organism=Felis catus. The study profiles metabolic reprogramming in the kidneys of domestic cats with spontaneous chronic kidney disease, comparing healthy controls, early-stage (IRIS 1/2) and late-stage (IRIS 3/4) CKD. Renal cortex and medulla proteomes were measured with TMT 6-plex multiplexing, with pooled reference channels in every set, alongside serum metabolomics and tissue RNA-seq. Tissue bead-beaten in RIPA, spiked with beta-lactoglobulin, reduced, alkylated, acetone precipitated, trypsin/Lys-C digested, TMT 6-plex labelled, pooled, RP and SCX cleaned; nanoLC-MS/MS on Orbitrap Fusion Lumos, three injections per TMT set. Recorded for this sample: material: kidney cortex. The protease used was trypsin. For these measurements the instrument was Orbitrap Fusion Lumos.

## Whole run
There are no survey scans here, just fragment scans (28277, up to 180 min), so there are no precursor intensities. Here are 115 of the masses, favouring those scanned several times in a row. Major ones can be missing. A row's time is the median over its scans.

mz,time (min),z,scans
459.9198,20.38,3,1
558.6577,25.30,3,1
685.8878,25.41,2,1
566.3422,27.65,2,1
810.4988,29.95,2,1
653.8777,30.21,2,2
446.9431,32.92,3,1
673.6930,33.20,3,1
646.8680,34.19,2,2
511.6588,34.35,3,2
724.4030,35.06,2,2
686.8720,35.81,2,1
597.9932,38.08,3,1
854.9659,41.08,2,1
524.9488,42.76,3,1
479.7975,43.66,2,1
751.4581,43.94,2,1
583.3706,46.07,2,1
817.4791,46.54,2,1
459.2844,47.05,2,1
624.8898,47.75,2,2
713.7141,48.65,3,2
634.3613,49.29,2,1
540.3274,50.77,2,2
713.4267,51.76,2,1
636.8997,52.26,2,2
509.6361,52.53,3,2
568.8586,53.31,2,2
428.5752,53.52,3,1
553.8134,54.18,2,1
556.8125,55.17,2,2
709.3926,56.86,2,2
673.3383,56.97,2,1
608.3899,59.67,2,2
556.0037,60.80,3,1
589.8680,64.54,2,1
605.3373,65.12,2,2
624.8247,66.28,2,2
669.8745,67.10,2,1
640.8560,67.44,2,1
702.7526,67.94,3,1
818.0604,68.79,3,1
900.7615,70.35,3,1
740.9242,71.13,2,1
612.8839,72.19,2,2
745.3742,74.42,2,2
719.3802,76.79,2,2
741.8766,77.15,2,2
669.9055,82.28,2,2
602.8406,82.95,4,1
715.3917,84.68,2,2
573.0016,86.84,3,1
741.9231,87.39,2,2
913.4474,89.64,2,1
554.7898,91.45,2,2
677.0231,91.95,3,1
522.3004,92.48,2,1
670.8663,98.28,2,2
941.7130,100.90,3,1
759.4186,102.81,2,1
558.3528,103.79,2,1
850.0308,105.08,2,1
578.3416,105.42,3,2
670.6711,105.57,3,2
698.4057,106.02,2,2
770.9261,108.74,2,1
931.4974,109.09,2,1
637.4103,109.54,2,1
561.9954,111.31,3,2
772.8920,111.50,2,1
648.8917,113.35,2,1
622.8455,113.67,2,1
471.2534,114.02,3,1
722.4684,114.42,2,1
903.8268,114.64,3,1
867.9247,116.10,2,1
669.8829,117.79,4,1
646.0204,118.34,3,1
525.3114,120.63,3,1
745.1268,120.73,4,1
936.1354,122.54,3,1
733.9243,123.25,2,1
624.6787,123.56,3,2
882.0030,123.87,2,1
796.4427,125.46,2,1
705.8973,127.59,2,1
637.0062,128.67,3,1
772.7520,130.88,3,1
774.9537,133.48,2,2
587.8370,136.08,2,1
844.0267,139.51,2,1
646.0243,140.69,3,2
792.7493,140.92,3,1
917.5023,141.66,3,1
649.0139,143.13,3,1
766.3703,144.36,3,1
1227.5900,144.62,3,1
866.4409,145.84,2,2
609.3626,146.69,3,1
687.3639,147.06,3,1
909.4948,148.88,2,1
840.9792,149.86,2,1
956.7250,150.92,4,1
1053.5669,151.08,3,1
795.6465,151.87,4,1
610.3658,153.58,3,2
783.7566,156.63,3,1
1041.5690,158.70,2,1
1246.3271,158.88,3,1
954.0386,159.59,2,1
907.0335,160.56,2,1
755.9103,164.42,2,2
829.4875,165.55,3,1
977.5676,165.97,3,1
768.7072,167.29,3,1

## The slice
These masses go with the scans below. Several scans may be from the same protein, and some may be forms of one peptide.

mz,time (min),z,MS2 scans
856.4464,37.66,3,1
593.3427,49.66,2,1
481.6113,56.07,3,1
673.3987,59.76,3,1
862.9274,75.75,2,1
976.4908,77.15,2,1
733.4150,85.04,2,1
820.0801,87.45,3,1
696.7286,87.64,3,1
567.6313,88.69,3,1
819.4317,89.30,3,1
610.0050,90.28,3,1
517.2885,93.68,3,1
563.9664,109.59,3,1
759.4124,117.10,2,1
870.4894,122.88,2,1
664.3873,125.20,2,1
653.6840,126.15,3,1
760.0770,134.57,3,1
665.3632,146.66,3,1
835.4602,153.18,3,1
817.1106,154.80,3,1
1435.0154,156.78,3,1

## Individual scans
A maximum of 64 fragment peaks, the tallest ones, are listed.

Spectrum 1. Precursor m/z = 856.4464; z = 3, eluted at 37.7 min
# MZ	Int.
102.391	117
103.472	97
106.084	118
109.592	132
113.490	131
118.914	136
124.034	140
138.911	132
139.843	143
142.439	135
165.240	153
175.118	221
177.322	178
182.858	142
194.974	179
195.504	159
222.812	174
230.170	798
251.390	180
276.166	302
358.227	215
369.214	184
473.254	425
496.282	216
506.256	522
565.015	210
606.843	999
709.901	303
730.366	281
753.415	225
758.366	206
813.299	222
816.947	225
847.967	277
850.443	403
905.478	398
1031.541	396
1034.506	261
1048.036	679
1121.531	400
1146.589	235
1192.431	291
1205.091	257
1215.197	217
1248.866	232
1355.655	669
Call: (tmt)-QDGPMPK(tmt)PHSVSLNDTETR
Confidence: high
From: Vesicle-associated membrane protein-associated protein A (VAPA, A0ABI7WAU4)
Ion assignments:
606.843  b7++
230.170  cleaved tag
1048.036  y17++
1355.655  y12
506.256  y4
473.254  b2
850.443  precursor-H2O+++
1121.531  y10
905.478  y14++
1031.541  b15++
276.166  y2
1034.506  y9
1146.589  b17++
816.947  b11++
175.118  y1
358.227  b1
758.366  b5

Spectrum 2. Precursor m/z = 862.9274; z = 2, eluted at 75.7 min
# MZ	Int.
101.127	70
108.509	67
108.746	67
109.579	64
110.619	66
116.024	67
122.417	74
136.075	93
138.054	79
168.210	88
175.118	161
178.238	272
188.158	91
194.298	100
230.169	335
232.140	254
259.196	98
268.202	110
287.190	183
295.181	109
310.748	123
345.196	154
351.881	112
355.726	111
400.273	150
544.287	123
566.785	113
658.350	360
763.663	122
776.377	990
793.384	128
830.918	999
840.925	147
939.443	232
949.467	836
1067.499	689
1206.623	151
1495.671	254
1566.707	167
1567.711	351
Call: (tmt)-GLC(cam)TDYQPSLEGR
Confidence: high
From: Vacuolar protein sorting-associated protein 11 homolog (VPS11, A0ABI7ZQN3)
Ion assignments:
776.377  b5
949.467  y8
1067.499  b7
658.350  y6
230.169  cleaved tag
232.140  y2
939.443  b6
287.190  b1
175.118  y1
400.273  b2
259.196  a1
136.075  Imm-Y

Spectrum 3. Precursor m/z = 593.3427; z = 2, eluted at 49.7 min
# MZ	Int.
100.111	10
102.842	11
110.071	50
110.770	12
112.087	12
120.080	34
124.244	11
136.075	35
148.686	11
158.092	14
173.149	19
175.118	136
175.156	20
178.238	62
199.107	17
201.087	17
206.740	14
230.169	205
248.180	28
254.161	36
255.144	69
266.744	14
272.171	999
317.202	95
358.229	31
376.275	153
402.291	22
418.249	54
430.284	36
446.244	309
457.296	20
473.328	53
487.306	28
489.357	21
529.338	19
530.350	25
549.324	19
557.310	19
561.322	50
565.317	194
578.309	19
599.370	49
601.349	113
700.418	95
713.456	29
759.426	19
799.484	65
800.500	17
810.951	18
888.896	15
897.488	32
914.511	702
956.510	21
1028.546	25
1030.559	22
Call: (tmt)-SLGNVVDPR
Confidence: high
From: Methionine--tRNA ligase, mitochondrial (MARS2, A0ABI7YG06)
Ion assignments:
272.171  y2
914.511  b7
230.169  cleaved tag
175.118  y1
601.349  b4
700.418  b5
317.202  b1
255.144  y2-NH3
799.484  b6
430.284  b2
254.161  y2-H2O
897.488  b7-NH3
487.306  b3
402.291  a2
158.092  y1-NH3
112.087  Imm-R-NH3

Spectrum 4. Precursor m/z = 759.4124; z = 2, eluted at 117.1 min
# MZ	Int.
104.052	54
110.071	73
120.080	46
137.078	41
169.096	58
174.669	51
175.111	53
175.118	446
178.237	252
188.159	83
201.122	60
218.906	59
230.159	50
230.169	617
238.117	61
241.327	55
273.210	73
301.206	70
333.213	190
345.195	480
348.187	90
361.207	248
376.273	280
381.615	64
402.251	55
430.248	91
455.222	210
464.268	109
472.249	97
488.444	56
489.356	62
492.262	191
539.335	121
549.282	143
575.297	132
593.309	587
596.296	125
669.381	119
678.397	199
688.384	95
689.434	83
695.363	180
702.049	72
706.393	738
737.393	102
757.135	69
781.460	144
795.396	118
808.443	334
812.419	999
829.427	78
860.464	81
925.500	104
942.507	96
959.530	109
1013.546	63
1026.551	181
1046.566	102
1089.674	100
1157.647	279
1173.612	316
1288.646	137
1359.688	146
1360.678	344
Call: (tmt)-DFTIPGVSPAER
Confidence: high
From: Acyl-CoA dehydrogenase family member 11 (ACAD11, A0ABI8A4X9)
Ion assignments:
812.419  y8
706.393  b4
230.169  cleaved tag
593.309  b3
345.195  b1
175.118  y1
1173.612  y11
455.222  y4-NH3
678.397  a4
492.262  b2
1026.551  y10
575.297  b3-H2O
795.396  y8-NH3
464.268  a2
959.530  b7
925.500  y9
1046.566  b8
472.249  y4
688.384  b4-H2O
860.464  b6
169.096  internal-PA
120.080  Imm-F

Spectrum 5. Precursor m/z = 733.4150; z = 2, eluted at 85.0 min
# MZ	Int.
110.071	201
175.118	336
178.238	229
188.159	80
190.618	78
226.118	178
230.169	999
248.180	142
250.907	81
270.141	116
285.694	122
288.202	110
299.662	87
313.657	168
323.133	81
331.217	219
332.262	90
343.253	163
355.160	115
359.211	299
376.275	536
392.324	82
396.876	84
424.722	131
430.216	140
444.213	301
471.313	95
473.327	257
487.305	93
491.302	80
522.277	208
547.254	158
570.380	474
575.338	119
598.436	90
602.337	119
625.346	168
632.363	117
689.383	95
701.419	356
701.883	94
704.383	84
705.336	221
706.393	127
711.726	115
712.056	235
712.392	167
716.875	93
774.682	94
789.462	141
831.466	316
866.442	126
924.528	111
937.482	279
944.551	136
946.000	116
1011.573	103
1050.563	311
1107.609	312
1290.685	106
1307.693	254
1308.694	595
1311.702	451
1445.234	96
Call: (tmt)-EYISGSAILQR
Confidence: high
From: Nicotinamide-nucleotide adenylyltransferase (NMNAT3, A0ABI7XRB7)
Ion assignments:
230.169  cleaved tag
175.118  y1
831.466  y8
1107.609  y10
1050.563  b8
359.211  b1
937.482  b7
331.217  a1
522.277  b2
944.551  y9
866.442  b6
704.383  b4-H2O

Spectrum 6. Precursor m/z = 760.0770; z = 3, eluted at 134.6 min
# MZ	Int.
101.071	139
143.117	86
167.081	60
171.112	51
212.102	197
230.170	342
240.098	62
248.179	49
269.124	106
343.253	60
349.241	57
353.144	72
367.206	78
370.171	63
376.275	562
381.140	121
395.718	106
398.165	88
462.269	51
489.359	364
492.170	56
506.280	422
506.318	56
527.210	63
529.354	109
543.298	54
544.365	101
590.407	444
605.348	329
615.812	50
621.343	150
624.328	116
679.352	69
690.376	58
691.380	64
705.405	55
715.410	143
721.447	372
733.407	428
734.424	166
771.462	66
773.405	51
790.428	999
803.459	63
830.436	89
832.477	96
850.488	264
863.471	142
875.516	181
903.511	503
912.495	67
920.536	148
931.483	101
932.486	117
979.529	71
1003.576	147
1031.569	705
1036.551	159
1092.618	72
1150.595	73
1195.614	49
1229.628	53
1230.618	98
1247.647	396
Call: (tmt)-FEVQGLQPNGEEMTLK(tmt)
Confidence: high
From: Ubiquitin-like modifier-activating enzyme 1 (UBA1, A0ABI7WAR7)
Ion assignments:
790.428  b5
1031.569  b7
376.275  y1
903.511  b6
590.407  y3
733.407  b4
506.280  b2
1247.647  y9
721.447  y4
489.359  y2
230.170  cleaved tag
605.348  b3
850.488  y5
212.102  internal-PN
875.516  a6
1036.551  y7
1003.576  a7
101.071  Imm-Q
624.328  y9++
269.124  internal-PNG
1230.618  y9-NH3
832.477  y5-H2O
398.165  internal-PNGE
143.117  internal-GL-CO
1150.595  y8
979.529  y6
679.352  y10-H2O++
527.210  internal-PNGEE
349.241  a1
1229.628  y9-H2O
773.405  y12++
171.112  internal-GL
615.812  y9-NH3++

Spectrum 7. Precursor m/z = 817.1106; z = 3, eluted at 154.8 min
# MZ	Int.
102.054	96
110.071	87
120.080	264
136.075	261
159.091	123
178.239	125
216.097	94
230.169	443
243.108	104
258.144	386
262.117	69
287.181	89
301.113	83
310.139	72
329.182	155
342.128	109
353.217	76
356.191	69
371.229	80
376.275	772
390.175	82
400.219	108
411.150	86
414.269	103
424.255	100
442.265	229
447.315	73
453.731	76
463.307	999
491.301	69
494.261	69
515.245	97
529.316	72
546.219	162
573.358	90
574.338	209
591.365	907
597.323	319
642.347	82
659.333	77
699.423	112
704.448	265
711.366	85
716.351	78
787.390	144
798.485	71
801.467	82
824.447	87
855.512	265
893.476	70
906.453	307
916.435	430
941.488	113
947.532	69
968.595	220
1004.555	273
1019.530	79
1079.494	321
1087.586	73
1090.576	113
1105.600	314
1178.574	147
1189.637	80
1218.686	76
Call: SGILAAESIFNQLTGENLQSK(tmt)
Confidence: high
From: Electron transfer flavoprotein-ubiquinone oxidoreductase (ETFDH, U5Q9M7)
Ion assignments:
463.307  y2
591.365  y3
376.275  y1
230.169  cleaved tag
258.144  b3
1105.600  y8
1004.555  y7
704.448  y4
120.080  Imm-F
442.265  b5
574.338  y3-NH3
329.182  internal-LQS
400.219  internal-QLTG
243.108  internal-NQ
414.269  a5
424.255  b5-H2O
102.054  Imm-E
216.097  internal-QS
573.358  y3-H2O
287.181  y3-H2O++
824.447  b9-H2O
711.366  b8-H2O
301.113  internal-GEN
390.175  internal-FNQ
642.347  b7
801.467  y5-NH3
371.229  b4
353.217  b4-H2O
1218.686  y9
1087.586  y8-H2O
947.532  y6
262.117  internal-FN
356.191  internal-NQL

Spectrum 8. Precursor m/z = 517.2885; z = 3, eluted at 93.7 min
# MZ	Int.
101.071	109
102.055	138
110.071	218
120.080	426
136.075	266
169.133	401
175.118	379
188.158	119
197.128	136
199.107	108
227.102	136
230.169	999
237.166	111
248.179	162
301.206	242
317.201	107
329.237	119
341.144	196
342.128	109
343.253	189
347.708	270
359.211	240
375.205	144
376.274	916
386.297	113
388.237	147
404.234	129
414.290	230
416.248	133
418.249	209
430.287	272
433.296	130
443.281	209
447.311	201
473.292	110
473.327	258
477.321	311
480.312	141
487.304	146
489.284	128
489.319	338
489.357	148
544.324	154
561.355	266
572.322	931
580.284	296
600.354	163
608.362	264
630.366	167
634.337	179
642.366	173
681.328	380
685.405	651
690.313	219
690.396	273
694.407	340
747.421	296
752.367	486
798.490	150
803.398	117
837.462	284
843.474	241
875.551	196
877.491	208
Call: (tmt)-VNELIATGQYGR
Confidence: high
From: Large ribosomal subunit protein bL21m (SNCG, A0ABI8ASZ0)
Ion assignments:
230.169  cleaved tag
572.322  b3
685.405  b4
752.367  y7
681.328  y6
175.118  y1
580.284  y5
136.075  Imm-Y
443.281  b2
544.324  a3
798.490  b5
102.055  Imm-E
329.237  b1
101.071  Imm-Q

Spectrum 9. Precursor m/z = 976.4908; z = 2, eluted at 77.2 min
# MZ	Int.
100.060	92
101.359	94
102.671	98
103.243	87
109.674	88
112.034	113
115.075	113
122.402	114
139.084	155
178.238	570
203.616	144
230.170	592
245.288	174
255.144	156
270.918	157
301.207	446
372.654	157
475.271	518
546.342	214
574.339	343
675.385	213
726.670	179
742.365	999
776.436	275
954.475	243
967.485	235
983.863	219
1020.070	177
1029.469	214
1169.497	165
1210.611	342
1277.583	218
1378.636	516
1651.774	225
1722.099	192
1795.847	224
Call: (tmt)-ASSVTTFTGEPNVC(cam)PR
Confidence: fairly high
From: Cysteine-rich protein 2 (CRIP2, A0ABI7X408)
Ion assignments:
742.365  y6
230.170  cleaved tag
475.271  b3
1378.636  y12
301.207  b1
574.339  b4
1210.611  b10
776.436  b6
967.485  precursor-H2O++
1651.774  y15
1277.583  y11
546.342  a4
1029.469  y9
675.385  b5
255.144  y2-NH3

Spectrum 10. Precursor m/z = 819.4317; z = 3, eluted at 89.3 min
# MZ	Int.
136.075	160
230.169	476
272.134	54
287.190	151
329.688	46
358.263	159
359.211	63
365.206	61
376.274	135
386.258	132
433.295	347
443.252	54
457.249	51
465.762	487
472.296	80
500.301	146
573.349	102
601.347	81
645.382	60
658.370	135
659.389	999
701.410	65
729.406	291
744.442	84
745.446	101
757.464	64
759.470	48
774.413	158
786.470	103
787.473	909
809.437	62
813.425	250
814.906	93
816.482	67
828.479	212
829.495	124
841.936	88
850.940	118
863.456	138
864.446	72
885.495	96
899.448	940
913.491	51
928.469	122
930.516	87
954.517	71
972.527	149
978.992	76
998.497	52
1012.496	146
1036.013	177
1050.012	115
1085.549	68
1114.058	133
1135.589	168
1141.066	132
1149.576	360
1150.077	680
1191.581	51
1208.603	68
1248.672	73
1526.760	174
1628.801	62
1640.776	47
Call: (tmt)-GVNTGAVGSYIYDRDPEGK(tmt)
Confidence: high
From: Cysteine-rich protein 2 (CRIP2, A0ABI7X408)
Ion assignments:
659.389  y4
899.448  b15++
465.762  y6++
230.169  cleaved tag
433.295  y2
729.406  b6
813.425  precursor-H2O+++
828.479  b7
1036.013  y17++
1526.760  b13
1135.589  b10
136.075  Imm-Y
358.263  a2
774.413  y5
287.190  b1
972.527  b9
500.301  b3
1012.496  b17++
658.370  b5
376.274  y1
386.258  b2
928.469  y15++
885.495  b8
814.906  y12++
841.936  b14++
930.516  y6
601.347  b4
978.992  y16++
1248.672  b11
864.446  y13++
954.517  b9-H2O
1085.549  y18++
1208.603  y8
701.410  a6
1628.801  y12
272.134  internal-DR
1191.581  y8-NH3
913.491  y6-NH3
457.249  y6-NH3++

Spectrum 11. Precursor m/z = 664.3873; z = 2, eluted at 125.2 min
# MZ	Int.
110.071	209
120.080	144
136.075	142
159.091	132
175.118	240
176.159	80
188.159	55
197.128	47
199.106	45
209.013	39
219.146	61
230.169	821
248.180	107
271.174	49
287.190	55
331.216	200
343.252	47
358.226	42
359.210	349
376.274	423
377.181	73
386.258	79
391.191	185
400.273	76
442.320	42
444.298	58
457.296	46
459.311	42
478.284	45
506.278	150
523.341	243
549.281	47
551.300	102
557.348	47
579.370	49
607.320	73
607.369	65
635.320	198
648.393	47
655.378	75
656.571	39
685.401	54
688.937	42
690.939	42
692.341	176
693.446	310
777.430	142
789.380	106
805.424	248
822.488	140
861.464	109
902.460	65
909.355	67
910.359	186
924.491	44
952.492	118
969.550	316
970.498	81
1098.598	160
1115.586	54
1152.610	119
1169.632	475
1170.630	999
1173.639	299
Call: (tmt)-EFEGLFK(tmt)
Confidence: high
From: Ubiquitin-like modifier-activating enzyme 1 (UBA1, A0ABI7WAR7)
Ion assignments:
230.169  cleaved tag
376.274  y1
359.210  b1
969.550  y6
693.446  y4
805.424  b5
523.341  y2
331.216  a1
635.320  b3
692.341  b4
506.278  b2
120.080  Imm-F
777.430  a5
822.488  y5
952.492  b6
655.378  precursor-H2O++
607.320  a3
478.284  a2
924.491  a6

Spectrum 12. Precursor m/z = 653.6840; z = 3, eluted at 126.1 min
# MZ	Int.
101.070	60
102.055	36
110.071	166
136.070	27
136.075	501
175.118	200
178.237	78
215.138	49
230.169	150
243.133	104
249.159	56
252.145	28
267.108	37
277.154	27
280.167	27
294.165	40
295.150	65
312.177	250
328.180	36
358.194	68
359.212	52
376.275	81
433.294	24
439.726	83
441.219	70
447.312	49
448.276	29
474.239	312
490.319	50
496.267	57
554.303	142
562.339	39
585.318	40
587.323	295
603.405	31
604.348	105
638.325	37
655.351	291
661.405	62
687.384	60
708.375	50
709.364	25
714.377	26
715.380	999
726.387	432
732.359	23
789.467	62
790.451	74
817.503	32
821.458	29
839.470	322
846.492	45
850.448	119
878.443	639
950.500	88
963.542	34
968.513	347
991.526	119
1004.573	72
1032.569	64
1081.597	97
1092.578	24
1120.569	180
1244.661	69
Call: (tmt)-EDIQYLELATLEHR
Confidence: high
From: Coiled-coil domain containing 51 (CCDC51, A0ABI8ALV5)
Ion assignments:
715.380  b4
878.443  b5
136.075  Imm-Y
726.387  y6
968.513  y8
839.470  y7
474.239  b2
587.323  b3
655.351  y5
312.177  y2
175.118  y1
1120.569  b7
110.071  Imm-H
230.169  cleaved tag
554.303  y4
850.448  a5
991.526  b6
243.133  internal-LE
1081.597  y9
950.500  y8-H2O
441.219  y3
1244.661  y10
295.150  y2-NH3
687.384  a4
101.070  Imm-Q
249.159  internal-YL-CO
359.212  b1
708.375  y6-H2O
215.138  internal-TL
294.165  y2-H2O
638.325  y5-NH3
267.108  internal-EH
328.180  y5++
102.055  Imm-E
821.458  y7-H2O
277.154  internal-YL
709.364  y6-NH3
1092.578  a7

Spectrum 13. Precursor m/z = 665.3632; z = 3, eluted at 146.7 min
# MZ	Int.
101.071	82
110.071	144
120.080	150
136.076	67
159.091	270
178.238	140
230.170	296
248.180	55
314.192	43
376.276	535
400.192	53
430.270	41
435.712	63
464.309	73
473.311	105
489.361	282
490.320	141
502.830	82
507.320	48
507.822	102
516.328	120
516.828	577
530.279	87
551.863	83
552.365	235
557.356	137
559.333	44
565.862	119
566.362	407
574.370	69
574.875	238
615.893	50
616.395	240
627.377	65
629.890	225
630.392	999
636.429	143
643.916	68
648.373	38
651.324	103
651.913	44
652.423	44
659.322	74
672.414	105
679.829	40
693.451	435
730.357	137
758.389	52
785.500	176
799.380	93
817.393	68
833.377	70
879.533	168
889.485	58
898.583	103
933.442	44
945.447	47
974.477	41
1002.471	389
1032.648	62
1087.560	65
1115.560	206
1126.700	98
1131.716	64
Call: (tmt)-GQDEASAGGLWGFIK(tmt)
Confidence: high
From: Non-canonical purine NTP phosphatase/PRRC1 domain-containing protein (PRRC1, A0ABI7YVQ3)
Ion assignments:
376.276  y1
693.451  y4
1002.471  b9
230.170  cleaved tag
489.361  y2
159.091  Imm-W
1115.560  b10
879.533  y5
120.080  Imm-F
636.429  y3
730.357  b5
799.380  b6-H2O
530.279  b3
101.071  Imm-Q
659.322  b4
817.393  b6
1087.560  a10
945.447  b8
974.477  a9
Further peaks fit a co-eluting peptide: (tmt)-LESLLLLDLQHNK(tmt) (3+), giving y2 490.320, b3 559.333, y3 627.377, b4 672.414, b5 785.500, b6 898.583, b8 1126.700

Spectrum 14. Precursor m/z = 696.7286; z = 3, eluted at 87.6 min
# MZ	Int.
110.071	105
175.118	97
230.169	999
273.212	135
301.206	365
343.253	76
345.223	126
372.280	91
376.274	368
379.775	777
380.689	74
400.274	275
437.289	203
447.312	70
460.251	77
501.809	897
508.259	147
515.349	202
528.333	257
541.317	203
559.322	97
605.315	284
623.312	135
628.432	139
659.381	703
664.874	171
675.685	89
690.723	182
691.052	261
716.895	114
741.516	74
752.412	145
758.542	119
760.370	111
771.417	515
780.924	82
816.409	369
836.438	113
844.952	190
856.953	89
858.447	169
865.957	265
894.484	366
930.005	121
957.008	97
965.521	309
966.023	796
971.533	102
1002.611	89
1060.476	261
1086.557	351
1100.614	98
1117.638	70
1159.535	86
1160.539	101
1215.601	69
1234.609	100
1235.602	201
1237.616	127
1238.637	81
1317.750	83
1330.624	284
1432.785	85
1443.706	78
Call: (tmt)-AVQQDSLDEDLIRK(tmt)
Confidence: high
From: Ubiquitin-like modifier-activating enzyme 1 (UBA1, A0ABI7WAR7)
Ion assignments:
230.169  cleaved tag
501.809  y6++
379.775  y4++
659.381  y9++
771.417  b5
376.274  y1
894.484  y13++
301.206  b1
1086.557  b8
1330.624  b10
400.274  b2
691.052  precursor-NH3+++
528.333  b3
437.289  y5++
515.349  y2-NH3
844.952  y12++
690.723  precursor-H2O+++
858.447  b6
628.432  y3-NH3
273.212  a1
758.542  y4
716.895  y10++
836.438  y12-NH3++
971.533  b7
1100.614  y7-NH3
559.322  y7++
372.280  a2
1002.611  y6
856.953  b13++
1432.785  y10
1317.750  y9
780.924  y11++
1443.706  b11
741.516  y4-NH3
1117.638  y7
1215.601  b9

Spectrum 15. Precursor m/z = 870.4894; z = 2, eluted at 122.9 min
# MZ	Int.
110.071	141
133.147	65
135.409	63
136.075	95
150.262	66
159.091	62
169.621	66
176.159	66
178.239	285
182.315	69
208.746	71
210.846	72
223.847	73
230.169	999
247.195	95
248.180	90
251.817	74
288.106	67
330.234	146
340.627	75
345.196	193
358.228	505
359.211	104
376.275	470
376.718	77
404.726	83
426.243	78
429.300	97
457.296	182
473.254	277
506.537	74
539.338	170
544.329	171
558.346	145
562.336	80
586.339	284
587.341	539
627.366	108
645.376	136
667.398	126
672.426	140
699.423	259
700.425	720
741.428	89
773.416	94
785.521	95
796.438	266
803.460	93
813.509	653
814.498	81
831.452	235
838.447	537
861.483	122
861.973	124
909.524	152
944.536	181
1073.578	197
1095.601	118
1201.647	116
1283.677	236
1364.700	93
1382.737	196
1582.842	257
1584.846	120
Call: (tmt)-QVSTWIEQYK(tmt)
Confidence: high
From: Acyl-CoA dehydrogenase family member 11 (ACAD11, A0ABI8A4X9)
Ion assignments:
230.169  cleaved tag
358.228  b1
376.275  y1
796.438  y4
1283.677  y8
831.452  b5
1073.578  b7
1382.737  y9
457.296  b2
944.536  b6
544.329  b3
539.338  y2
909.524  y5
330.234  a1
645.376  b4
667.398  y3
861.973  precursor-NH3++
861.483  precursor-H2O++
1095.601  y6
1201.647  b8
627.366  b4-H2O
429.300  a2
136.075  Imm-Y
803.460  a5
1364.700  b9
159.091  Imm-W

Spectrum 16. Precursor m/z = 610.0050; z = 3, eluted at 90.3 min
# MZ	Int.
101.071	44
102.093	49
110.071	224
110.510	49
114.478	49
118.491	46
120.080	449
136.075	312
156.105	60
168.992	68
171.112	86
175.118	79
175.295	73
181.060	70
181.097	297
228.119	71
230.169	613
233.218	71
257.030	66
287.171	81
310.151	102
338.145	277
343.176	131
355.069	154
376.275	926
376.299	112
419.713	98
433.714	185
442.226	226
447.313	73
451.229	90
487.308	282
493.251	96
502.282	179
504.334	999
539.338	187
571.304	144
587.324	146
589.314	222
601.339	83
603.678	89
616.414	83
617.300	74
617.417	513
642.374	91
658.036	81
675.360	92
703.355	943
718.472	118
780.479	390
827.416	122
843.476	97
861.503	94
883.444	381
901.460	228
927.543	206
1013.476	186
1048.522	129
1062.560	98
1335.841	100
Call: (tmt)-SGQSNPTFYLQK(tmt)
Confidence: high
From: Acyl-CoA dehydrogenase family member 11 (ACAD11, A0ABI8A4X9)
Ion assignments:
504.334  y2
703.355  b5
376.275  y1
230.169  cleaved tag
617.417  y3
120.080  Imm-F
780.479  y4
883.444  b7-H2O
136.075  Imm-Y
487.308  y2-NH3
901.460  b7
589.314  b4
927.543  y5
502.282  b3
571.304  b4-H2O
1048.522  b8
675.360  a5
101.071  Imm-Q

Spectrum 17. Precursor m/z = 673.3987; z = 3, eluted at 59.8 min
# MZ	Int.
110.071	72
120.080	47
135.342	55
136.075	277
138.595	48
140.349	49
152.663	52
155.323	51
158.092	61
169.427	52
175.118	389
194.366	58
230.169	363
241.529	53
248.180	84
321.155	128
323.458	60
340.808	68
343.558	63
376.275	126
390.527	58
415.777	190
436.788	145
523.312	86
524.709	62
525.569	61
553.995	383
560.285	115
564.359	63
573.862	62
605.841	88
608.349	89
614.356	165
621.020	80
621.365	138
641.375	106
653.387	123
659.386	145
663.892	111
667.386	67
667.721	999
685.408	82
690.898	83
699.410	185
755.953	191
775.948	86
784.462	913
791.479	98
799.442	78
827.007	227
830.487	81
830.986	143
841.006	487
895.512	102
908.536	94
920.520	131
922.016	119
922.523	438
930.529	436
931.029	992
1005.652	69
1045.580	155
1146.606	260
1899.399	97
Call: (tmt)-EK(tmt)RPEEVALGLYR
Confidence: high
From: Coiled-coil domain containing 51 (CCDC51, A0ABI8ALV5)
Ion assignments:
667.721  precursor-NH3+++
784.462  b10++
841.006  b11++
922.523  b12++
175.118  y1
553.995  y12+++
230.169  cleaved tag
136.075  Imm-Y
1146.606  y10
755.953  b9++
699.410  b8++
614.356  b6++
436.788  b3++
830.986  y12++ M+1
621.365  y5
920.520  y8
321.155  y2-NH3
663.892  b7++
791.479  y7
605.841  b6-NH3++
775.948  b10-NH3++
690.898  b8-NH3++
830.487  y12++
667.386  precursor-H2O+++
158.092  y1-NH3

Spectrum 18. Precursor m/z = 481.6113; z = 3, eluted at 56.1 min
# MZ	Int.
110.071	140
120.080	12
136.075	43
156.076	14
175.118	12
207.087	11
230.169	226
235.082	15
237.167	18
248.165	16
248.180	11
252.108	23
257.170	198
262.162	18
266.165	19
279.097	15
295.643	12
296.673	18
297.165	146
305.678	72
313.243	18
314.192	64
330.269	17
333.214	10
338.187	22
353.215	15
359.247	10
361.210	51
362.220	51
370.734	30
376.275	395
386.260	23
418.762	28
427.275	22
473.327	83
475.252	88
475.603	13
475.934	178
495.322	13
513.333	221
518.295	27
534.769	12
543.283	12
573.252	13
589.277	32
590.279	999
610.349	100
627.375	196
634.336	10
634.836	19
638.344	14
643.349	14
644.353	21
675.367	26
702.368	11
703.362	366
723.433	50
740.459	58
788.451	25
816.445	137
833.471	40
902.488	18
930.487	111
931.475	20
Call: (tmt)-MNDILNHK(tmt)
Confidence: high
From: Bleomycin hydrolase (BLMH, A0ABI8A9U7)
Ion assignments:
590.279  b3
376.275  y1
703.362  b4
230.169  cleaved tag
513.333  y2
257.170  y2++
627.375  y3
475.934  precursor-NH3+++
110.071  Imm-H
816.445  b5
930.487  b6
610.349  y3-NH3
475.252  b2
305.678  y3-NH3++
314.192  y3++
740.459  y4
362.220  y4-NH3++
361.210  b1
723.433  y4-NH3
370.734  y4++
418.762  y5-NH3++
675.367  a4
788.451  a5
252.108  internal-NH
427.275  y5++
902.488  a6
475.603  precursor-H2O+++
573.252  b3-NH3
495.322  y2-H2O
359.247  y1-NH3
333.214  a1

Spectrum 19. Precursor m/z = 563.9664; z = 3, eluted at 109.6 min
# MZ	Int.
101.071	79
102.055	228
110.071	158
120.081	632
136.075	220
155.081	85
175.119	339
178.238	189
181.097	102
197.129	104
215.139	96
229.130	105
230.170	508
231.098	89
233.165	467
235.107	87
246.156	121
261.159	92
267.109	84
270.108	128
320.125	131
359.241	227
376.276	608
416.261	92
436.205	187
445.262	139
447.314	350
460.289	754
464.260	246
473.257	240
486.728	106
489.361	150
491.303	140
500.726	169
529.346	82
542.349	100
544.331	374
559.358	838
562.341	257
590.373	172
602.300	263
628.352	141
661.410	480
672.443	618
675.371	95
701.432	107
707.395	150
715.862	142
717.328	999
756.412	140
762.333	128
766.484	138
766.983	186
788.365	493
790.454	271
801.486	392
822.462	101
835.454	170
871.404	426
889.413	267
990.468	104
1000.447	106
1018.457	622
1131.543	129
Call: (tmt)-NEEDATELVTLAR
Confidence: high
From: Ubiquitin-like modifier-activating enzyme 1 (UBA1, A0ABI7WAR7)
Ion assignments:
717.328  b4
559.358  y5
460.289  y4
1018.457  b7
672.443  y6
230.170  cleaved tag
788.365  b5
871.404  b6-H2O
801.486  y7
175.119  y1
889.413  b6
602.300  b3
473.257  b2
102.055  Imm-E
359.241  y3
445.262  a2
1131.543  b8
246.156  y2
1000.447  b7-H2O
229.130  y2-NH3
197.129  internal-TL-H2O
215.139  internal-TL
231.098  internal-TE
Further peaks fit a co-eluting peptide: (tmt)-SQVMDEATALQLR (3+), giving y3 416.261, y4 529.346, b3 544.331, b4 675.371, y6 701.432

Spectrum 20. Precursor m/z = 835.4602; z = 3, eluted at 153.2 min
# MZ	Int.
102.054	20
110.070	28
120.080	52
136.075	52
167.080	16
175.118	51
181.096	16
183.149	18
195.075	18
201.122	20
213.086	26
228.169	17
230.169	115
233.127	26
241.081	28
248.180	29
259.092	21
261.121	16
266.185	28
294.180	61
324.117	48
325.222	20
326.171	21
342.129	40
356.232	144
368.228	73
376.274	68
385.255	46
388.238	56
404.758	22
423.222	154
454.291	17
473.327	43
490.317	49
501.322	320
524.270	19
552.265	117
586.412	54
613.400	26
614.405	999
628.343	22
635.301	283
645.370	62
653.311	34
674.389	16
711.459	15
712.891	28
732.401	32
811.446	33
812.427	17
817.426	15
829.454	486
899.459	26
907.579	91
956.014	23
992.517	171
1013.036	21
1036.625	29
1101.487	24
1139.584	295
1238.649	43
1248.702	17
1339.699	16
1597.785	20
Call: (tmt)-SALIPPVEETVFYPSPYPIR
Confidence: high
From: Presenilin-associated rhomboid-like protein, mitochondrial (PARL, A0ABI7XTZ3)
Ion assignments:
614.405  b4
829.454  y7
501.322  b3
1139.584  y9
992.517  y8
423.222  internal-PPVE
552.265  internal-PPVEE
230.169  cleaved tag
907.579  b7
368.228  y3-NH3
645.370  y5
294.180  internal-PPV
388.238  b2
586.412  a4
120.080  Imm-F
136.075  Imm-Y
175.118  y1
385.255  y3
473.327  a3
1238.649  y10
653.311  internal-PPVEET
811.446  y7-H2O
732.401  y6
1036.625  b8
241.081  internal-EE-H2O
233.127  internal-YP-CO
628.343  y5-NH3
326.171  internal-PVE
259.092  internal-EE
102.054  Imm-E
201.122  internal-TV
1597.785  y13
1248.702  b10-H2O
812.427  y7-NH3
1339.699  y11
261.121  internal-YP
711.459  b5

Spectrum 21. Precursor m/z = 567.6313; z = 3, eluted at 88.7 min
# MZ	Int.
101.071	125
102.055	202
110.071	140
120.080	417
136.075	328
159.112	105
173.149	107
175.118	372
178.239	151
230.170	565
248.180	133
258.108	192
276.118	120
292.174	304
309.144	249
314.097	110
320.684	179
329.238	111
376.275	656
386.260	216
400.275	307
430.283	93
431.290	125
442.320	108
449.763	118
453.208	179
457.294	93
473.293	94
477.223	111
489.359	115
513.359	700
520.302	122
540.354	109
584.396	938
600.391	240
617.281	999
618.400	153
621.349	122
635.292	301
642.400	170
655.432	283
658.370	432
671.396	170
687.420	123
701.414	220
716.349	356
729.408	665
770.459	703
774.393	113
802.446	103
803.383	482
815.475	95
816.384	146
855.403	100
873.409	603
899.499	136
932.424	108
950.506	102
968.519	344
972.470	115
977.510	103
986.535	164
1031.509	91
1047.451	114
Against scan 10, this peptide measures about 755.40 Da lighter. Shared peaks include that scan's b2, b5 and b6. Moved by the same mass: that scan's y6 to 175.118 (y1 here), y8 to 453.208 (y3 here), y12 to 873.409 (y7 here).
Call: (tmt)-GVNTGAVGSYIYDR
Confidence: high
From: Cysteine-rich protein 2 (CRIP2, A0ABI7X408)
Ion assignments:
729.408  b6
873.409  y7
230.170  cleaved tag
658.370  b5
175.118  y1
136.075  Imm-Y
701.414  a6
386.260  b2
453.208  y3
816.384  y6
972.470  y8
855.403  y7-H2O

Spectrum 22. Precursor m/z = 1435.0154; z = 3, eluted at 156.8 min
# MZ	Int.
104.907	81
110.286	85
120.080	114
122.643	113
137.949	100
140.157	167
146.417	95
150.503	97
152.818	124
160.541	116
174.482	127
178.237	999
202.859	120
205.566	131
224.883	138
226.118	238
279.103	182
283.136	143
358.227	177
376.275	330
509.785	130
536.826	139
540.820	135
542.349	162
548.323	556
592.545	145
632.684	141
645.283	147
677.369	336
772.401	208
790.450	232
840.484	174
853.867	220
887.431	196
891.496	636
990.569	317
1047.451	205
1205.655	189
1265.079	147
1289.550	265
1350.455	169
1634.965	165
Call: (tmt)-QAIDDDC(cam)NQTGQMTAGFLDWPQGTFASQVTLEGDK(tmt)
Confidence: fairly high
From: Electron transfer flavoprotein subunit beta (Etfb, M3VZA6)
Ion assignments:
891.496  y6
548.323  y3
677.369  y4
376.275  y1
990.569  y7
1289.550  b9
226.118  internal-PQ
790.450  y5
772.401  b5
1047.451  b7
887.431  b6
1205.655  y9
358.227  b1
542.349  b3
120.080  Imm-F

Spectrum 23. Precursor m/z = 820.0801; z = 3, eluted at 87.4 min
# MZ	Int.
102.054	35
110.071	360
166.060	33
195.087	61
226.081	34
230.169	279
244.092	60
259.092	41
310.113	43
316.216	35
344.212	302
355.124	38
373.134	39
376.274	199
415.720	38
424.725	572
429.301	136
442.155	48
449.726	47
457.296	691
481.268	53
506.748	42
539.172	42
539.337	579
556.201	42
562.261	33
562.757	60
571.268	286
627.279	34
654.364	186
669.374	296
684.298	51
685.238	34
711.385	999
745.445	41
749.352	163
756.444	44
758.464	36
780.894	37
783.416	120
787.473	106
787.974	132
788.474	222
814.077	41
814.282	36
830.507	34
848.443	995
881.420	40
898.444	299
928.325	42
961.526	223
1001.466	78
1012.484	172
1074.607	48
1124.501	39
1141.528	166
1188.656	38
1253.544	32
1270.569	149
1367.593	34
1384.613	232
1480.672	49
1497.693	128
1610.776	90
Call: (tmt)-NLPDNDNEENLIHGDYK(tmt)
Confidence: high
From: Acyl-CoA dehydrogenase family member 11 (ACAD11, A0ABI8A4X9)
Ion assignments:
711.385  y4
848.443  y5
457.296  b2
539.337  y2
424.725  y5++
110.071  Imm-H
344.212  b1
898.444  b6
669.374  b4
230.169  cleaved tag
1384.613  b10
961.526  y6
376.274  y1
654.364  y3
1012.484  b7
1141.528  b8
1270.569  b9
429.301  a2
1497.693  b11
783.416  b5
1610.776  b12
1001.466  y15++
195.087  internal-HG
244.092  internal-NE
481.268  y6++
1480.672  b11-NH3
1074.607  y7
442.155  internal-PDND
310.113  internal-HGD
556.201  internal-PDNDN
259.092  internal-EE
814.077  precursor-H2O+++
881.420  b6-NH3
373.134  internal-NEE
1124.501  b8-NH3
355.124  internal-NEE-H2O
1188.656  y8
415.720  y5-H2O++
780.894  y11++
316.216  a1
102.054  Imm-E
226.081  internal-NE-H2O
685.238  internal-PDNDNE
1367.593  b10-NH3
1253.544  b9-NH3

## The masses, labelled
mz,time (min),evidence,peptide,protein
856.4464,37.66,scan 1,(tmt)-QDGPMPK(tmt)PHSVSLNDTETR,VAPA
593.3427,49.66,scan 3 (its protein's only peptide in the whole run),(tmt)-SLGNVVDPR,MARS2 (rests on one peptide)
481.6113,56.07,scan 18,(tmt)-MNDILNHK(tmt),BLMH
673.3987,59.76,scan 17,(tmt)-EK(tmt)RPEEVALGLYR,CCDC51
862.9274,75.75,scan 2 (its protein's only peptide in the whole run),(tmt)-GLC(cam)TDYQPSLEGR,VPS11 (rests on one peptide)
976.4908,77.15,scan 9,(tmt)-ASSVTTFTGEPNVC(cam)PR,CRIP2
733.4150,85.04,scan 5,(tmt)-EYISGSAILQR,NMNAT3
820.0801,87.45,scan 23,(tmt)-NLPDNDNEENLIHGDYK(tmt),ACAD11
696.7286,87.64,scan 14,(tmt)-AVQQDSLDEDLIRK(tmt),UBA1
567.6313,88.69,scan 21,(tmt)-GVNTGAVGSYIYDR,CRIP2
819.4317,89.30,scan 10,(tmt)-GVNTGAVGSYIYDRDPEGK(tmt),CRIP2
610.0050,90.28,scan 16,(tmt)-SGQSNPTFYLQK(tmt),ACAD11
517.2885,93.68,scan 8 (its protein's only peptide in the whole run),(tmt)-VNELIATGQYGR,SNCG (rests on one peptide)
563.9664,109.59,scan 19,(tmt)-NEEDATELVTLAR,UBA1
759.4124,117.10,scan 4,(tmt)-DFTIPGVSPAER,ACAD11
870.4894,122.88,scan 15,(tmt)-QVSTWIEQYK(tmt),ACAD11
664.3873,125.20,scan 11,(tmt)-EFEGLFK(tmt),UBA1
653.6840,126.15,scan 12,(tmt)-EDIQYLELATLEHR,CCDC51
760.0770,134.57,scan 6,(tmt)-FEVQGLQPNGEEMTLK(tmt),UBA1
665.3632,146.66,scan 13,(tmt)-GQDEASAGGLWGFIK(tmt),PRRC1
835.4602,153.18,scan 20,(tmt)-SALIPPVEETVFYPSPYPIR,PARL
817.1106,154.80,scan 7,SGILAAESIFNQLTGENLQSK(tmt),ETFDH
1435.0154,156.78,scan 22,(tmt)-QAIDDDC(cam)NQTGQMTAGFLDWPQGTFASQVTLEGDK(tmt),Etfb

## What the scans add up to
- Scans 4, 15, 16 and 23: 4 peptides of Acyl-CoA dehydrogenase family member 11 (ACAD11, A0ABI8A4X9). These scans cover residues 51-62, 131-142, 179-188 and 208-224 of its 781 residues.
- Scans 6, 11, 14 and 19: 4 peptides of Ubiquitin-like modifier-activating enzyme 1 (UBA1, A0ABI7WAR7). These scans cover residues 365-377, 386-399, 665-671 and 972-987 of its 1072 residues.
- Scans 9, 10 and 21: 3 peptides of Cysteine-rich protein 2 (CRIP2, A0ABI7X408). These scans cover residues 104-119 and 178-196 of its 199 residues.
- Scans 12 and 17: 2 peptides of Coiled-coil domain containing 51 (CCDC51, A0ABI8ALV5). These scans cover residues 67-79 and 164-177 of its 431 residues.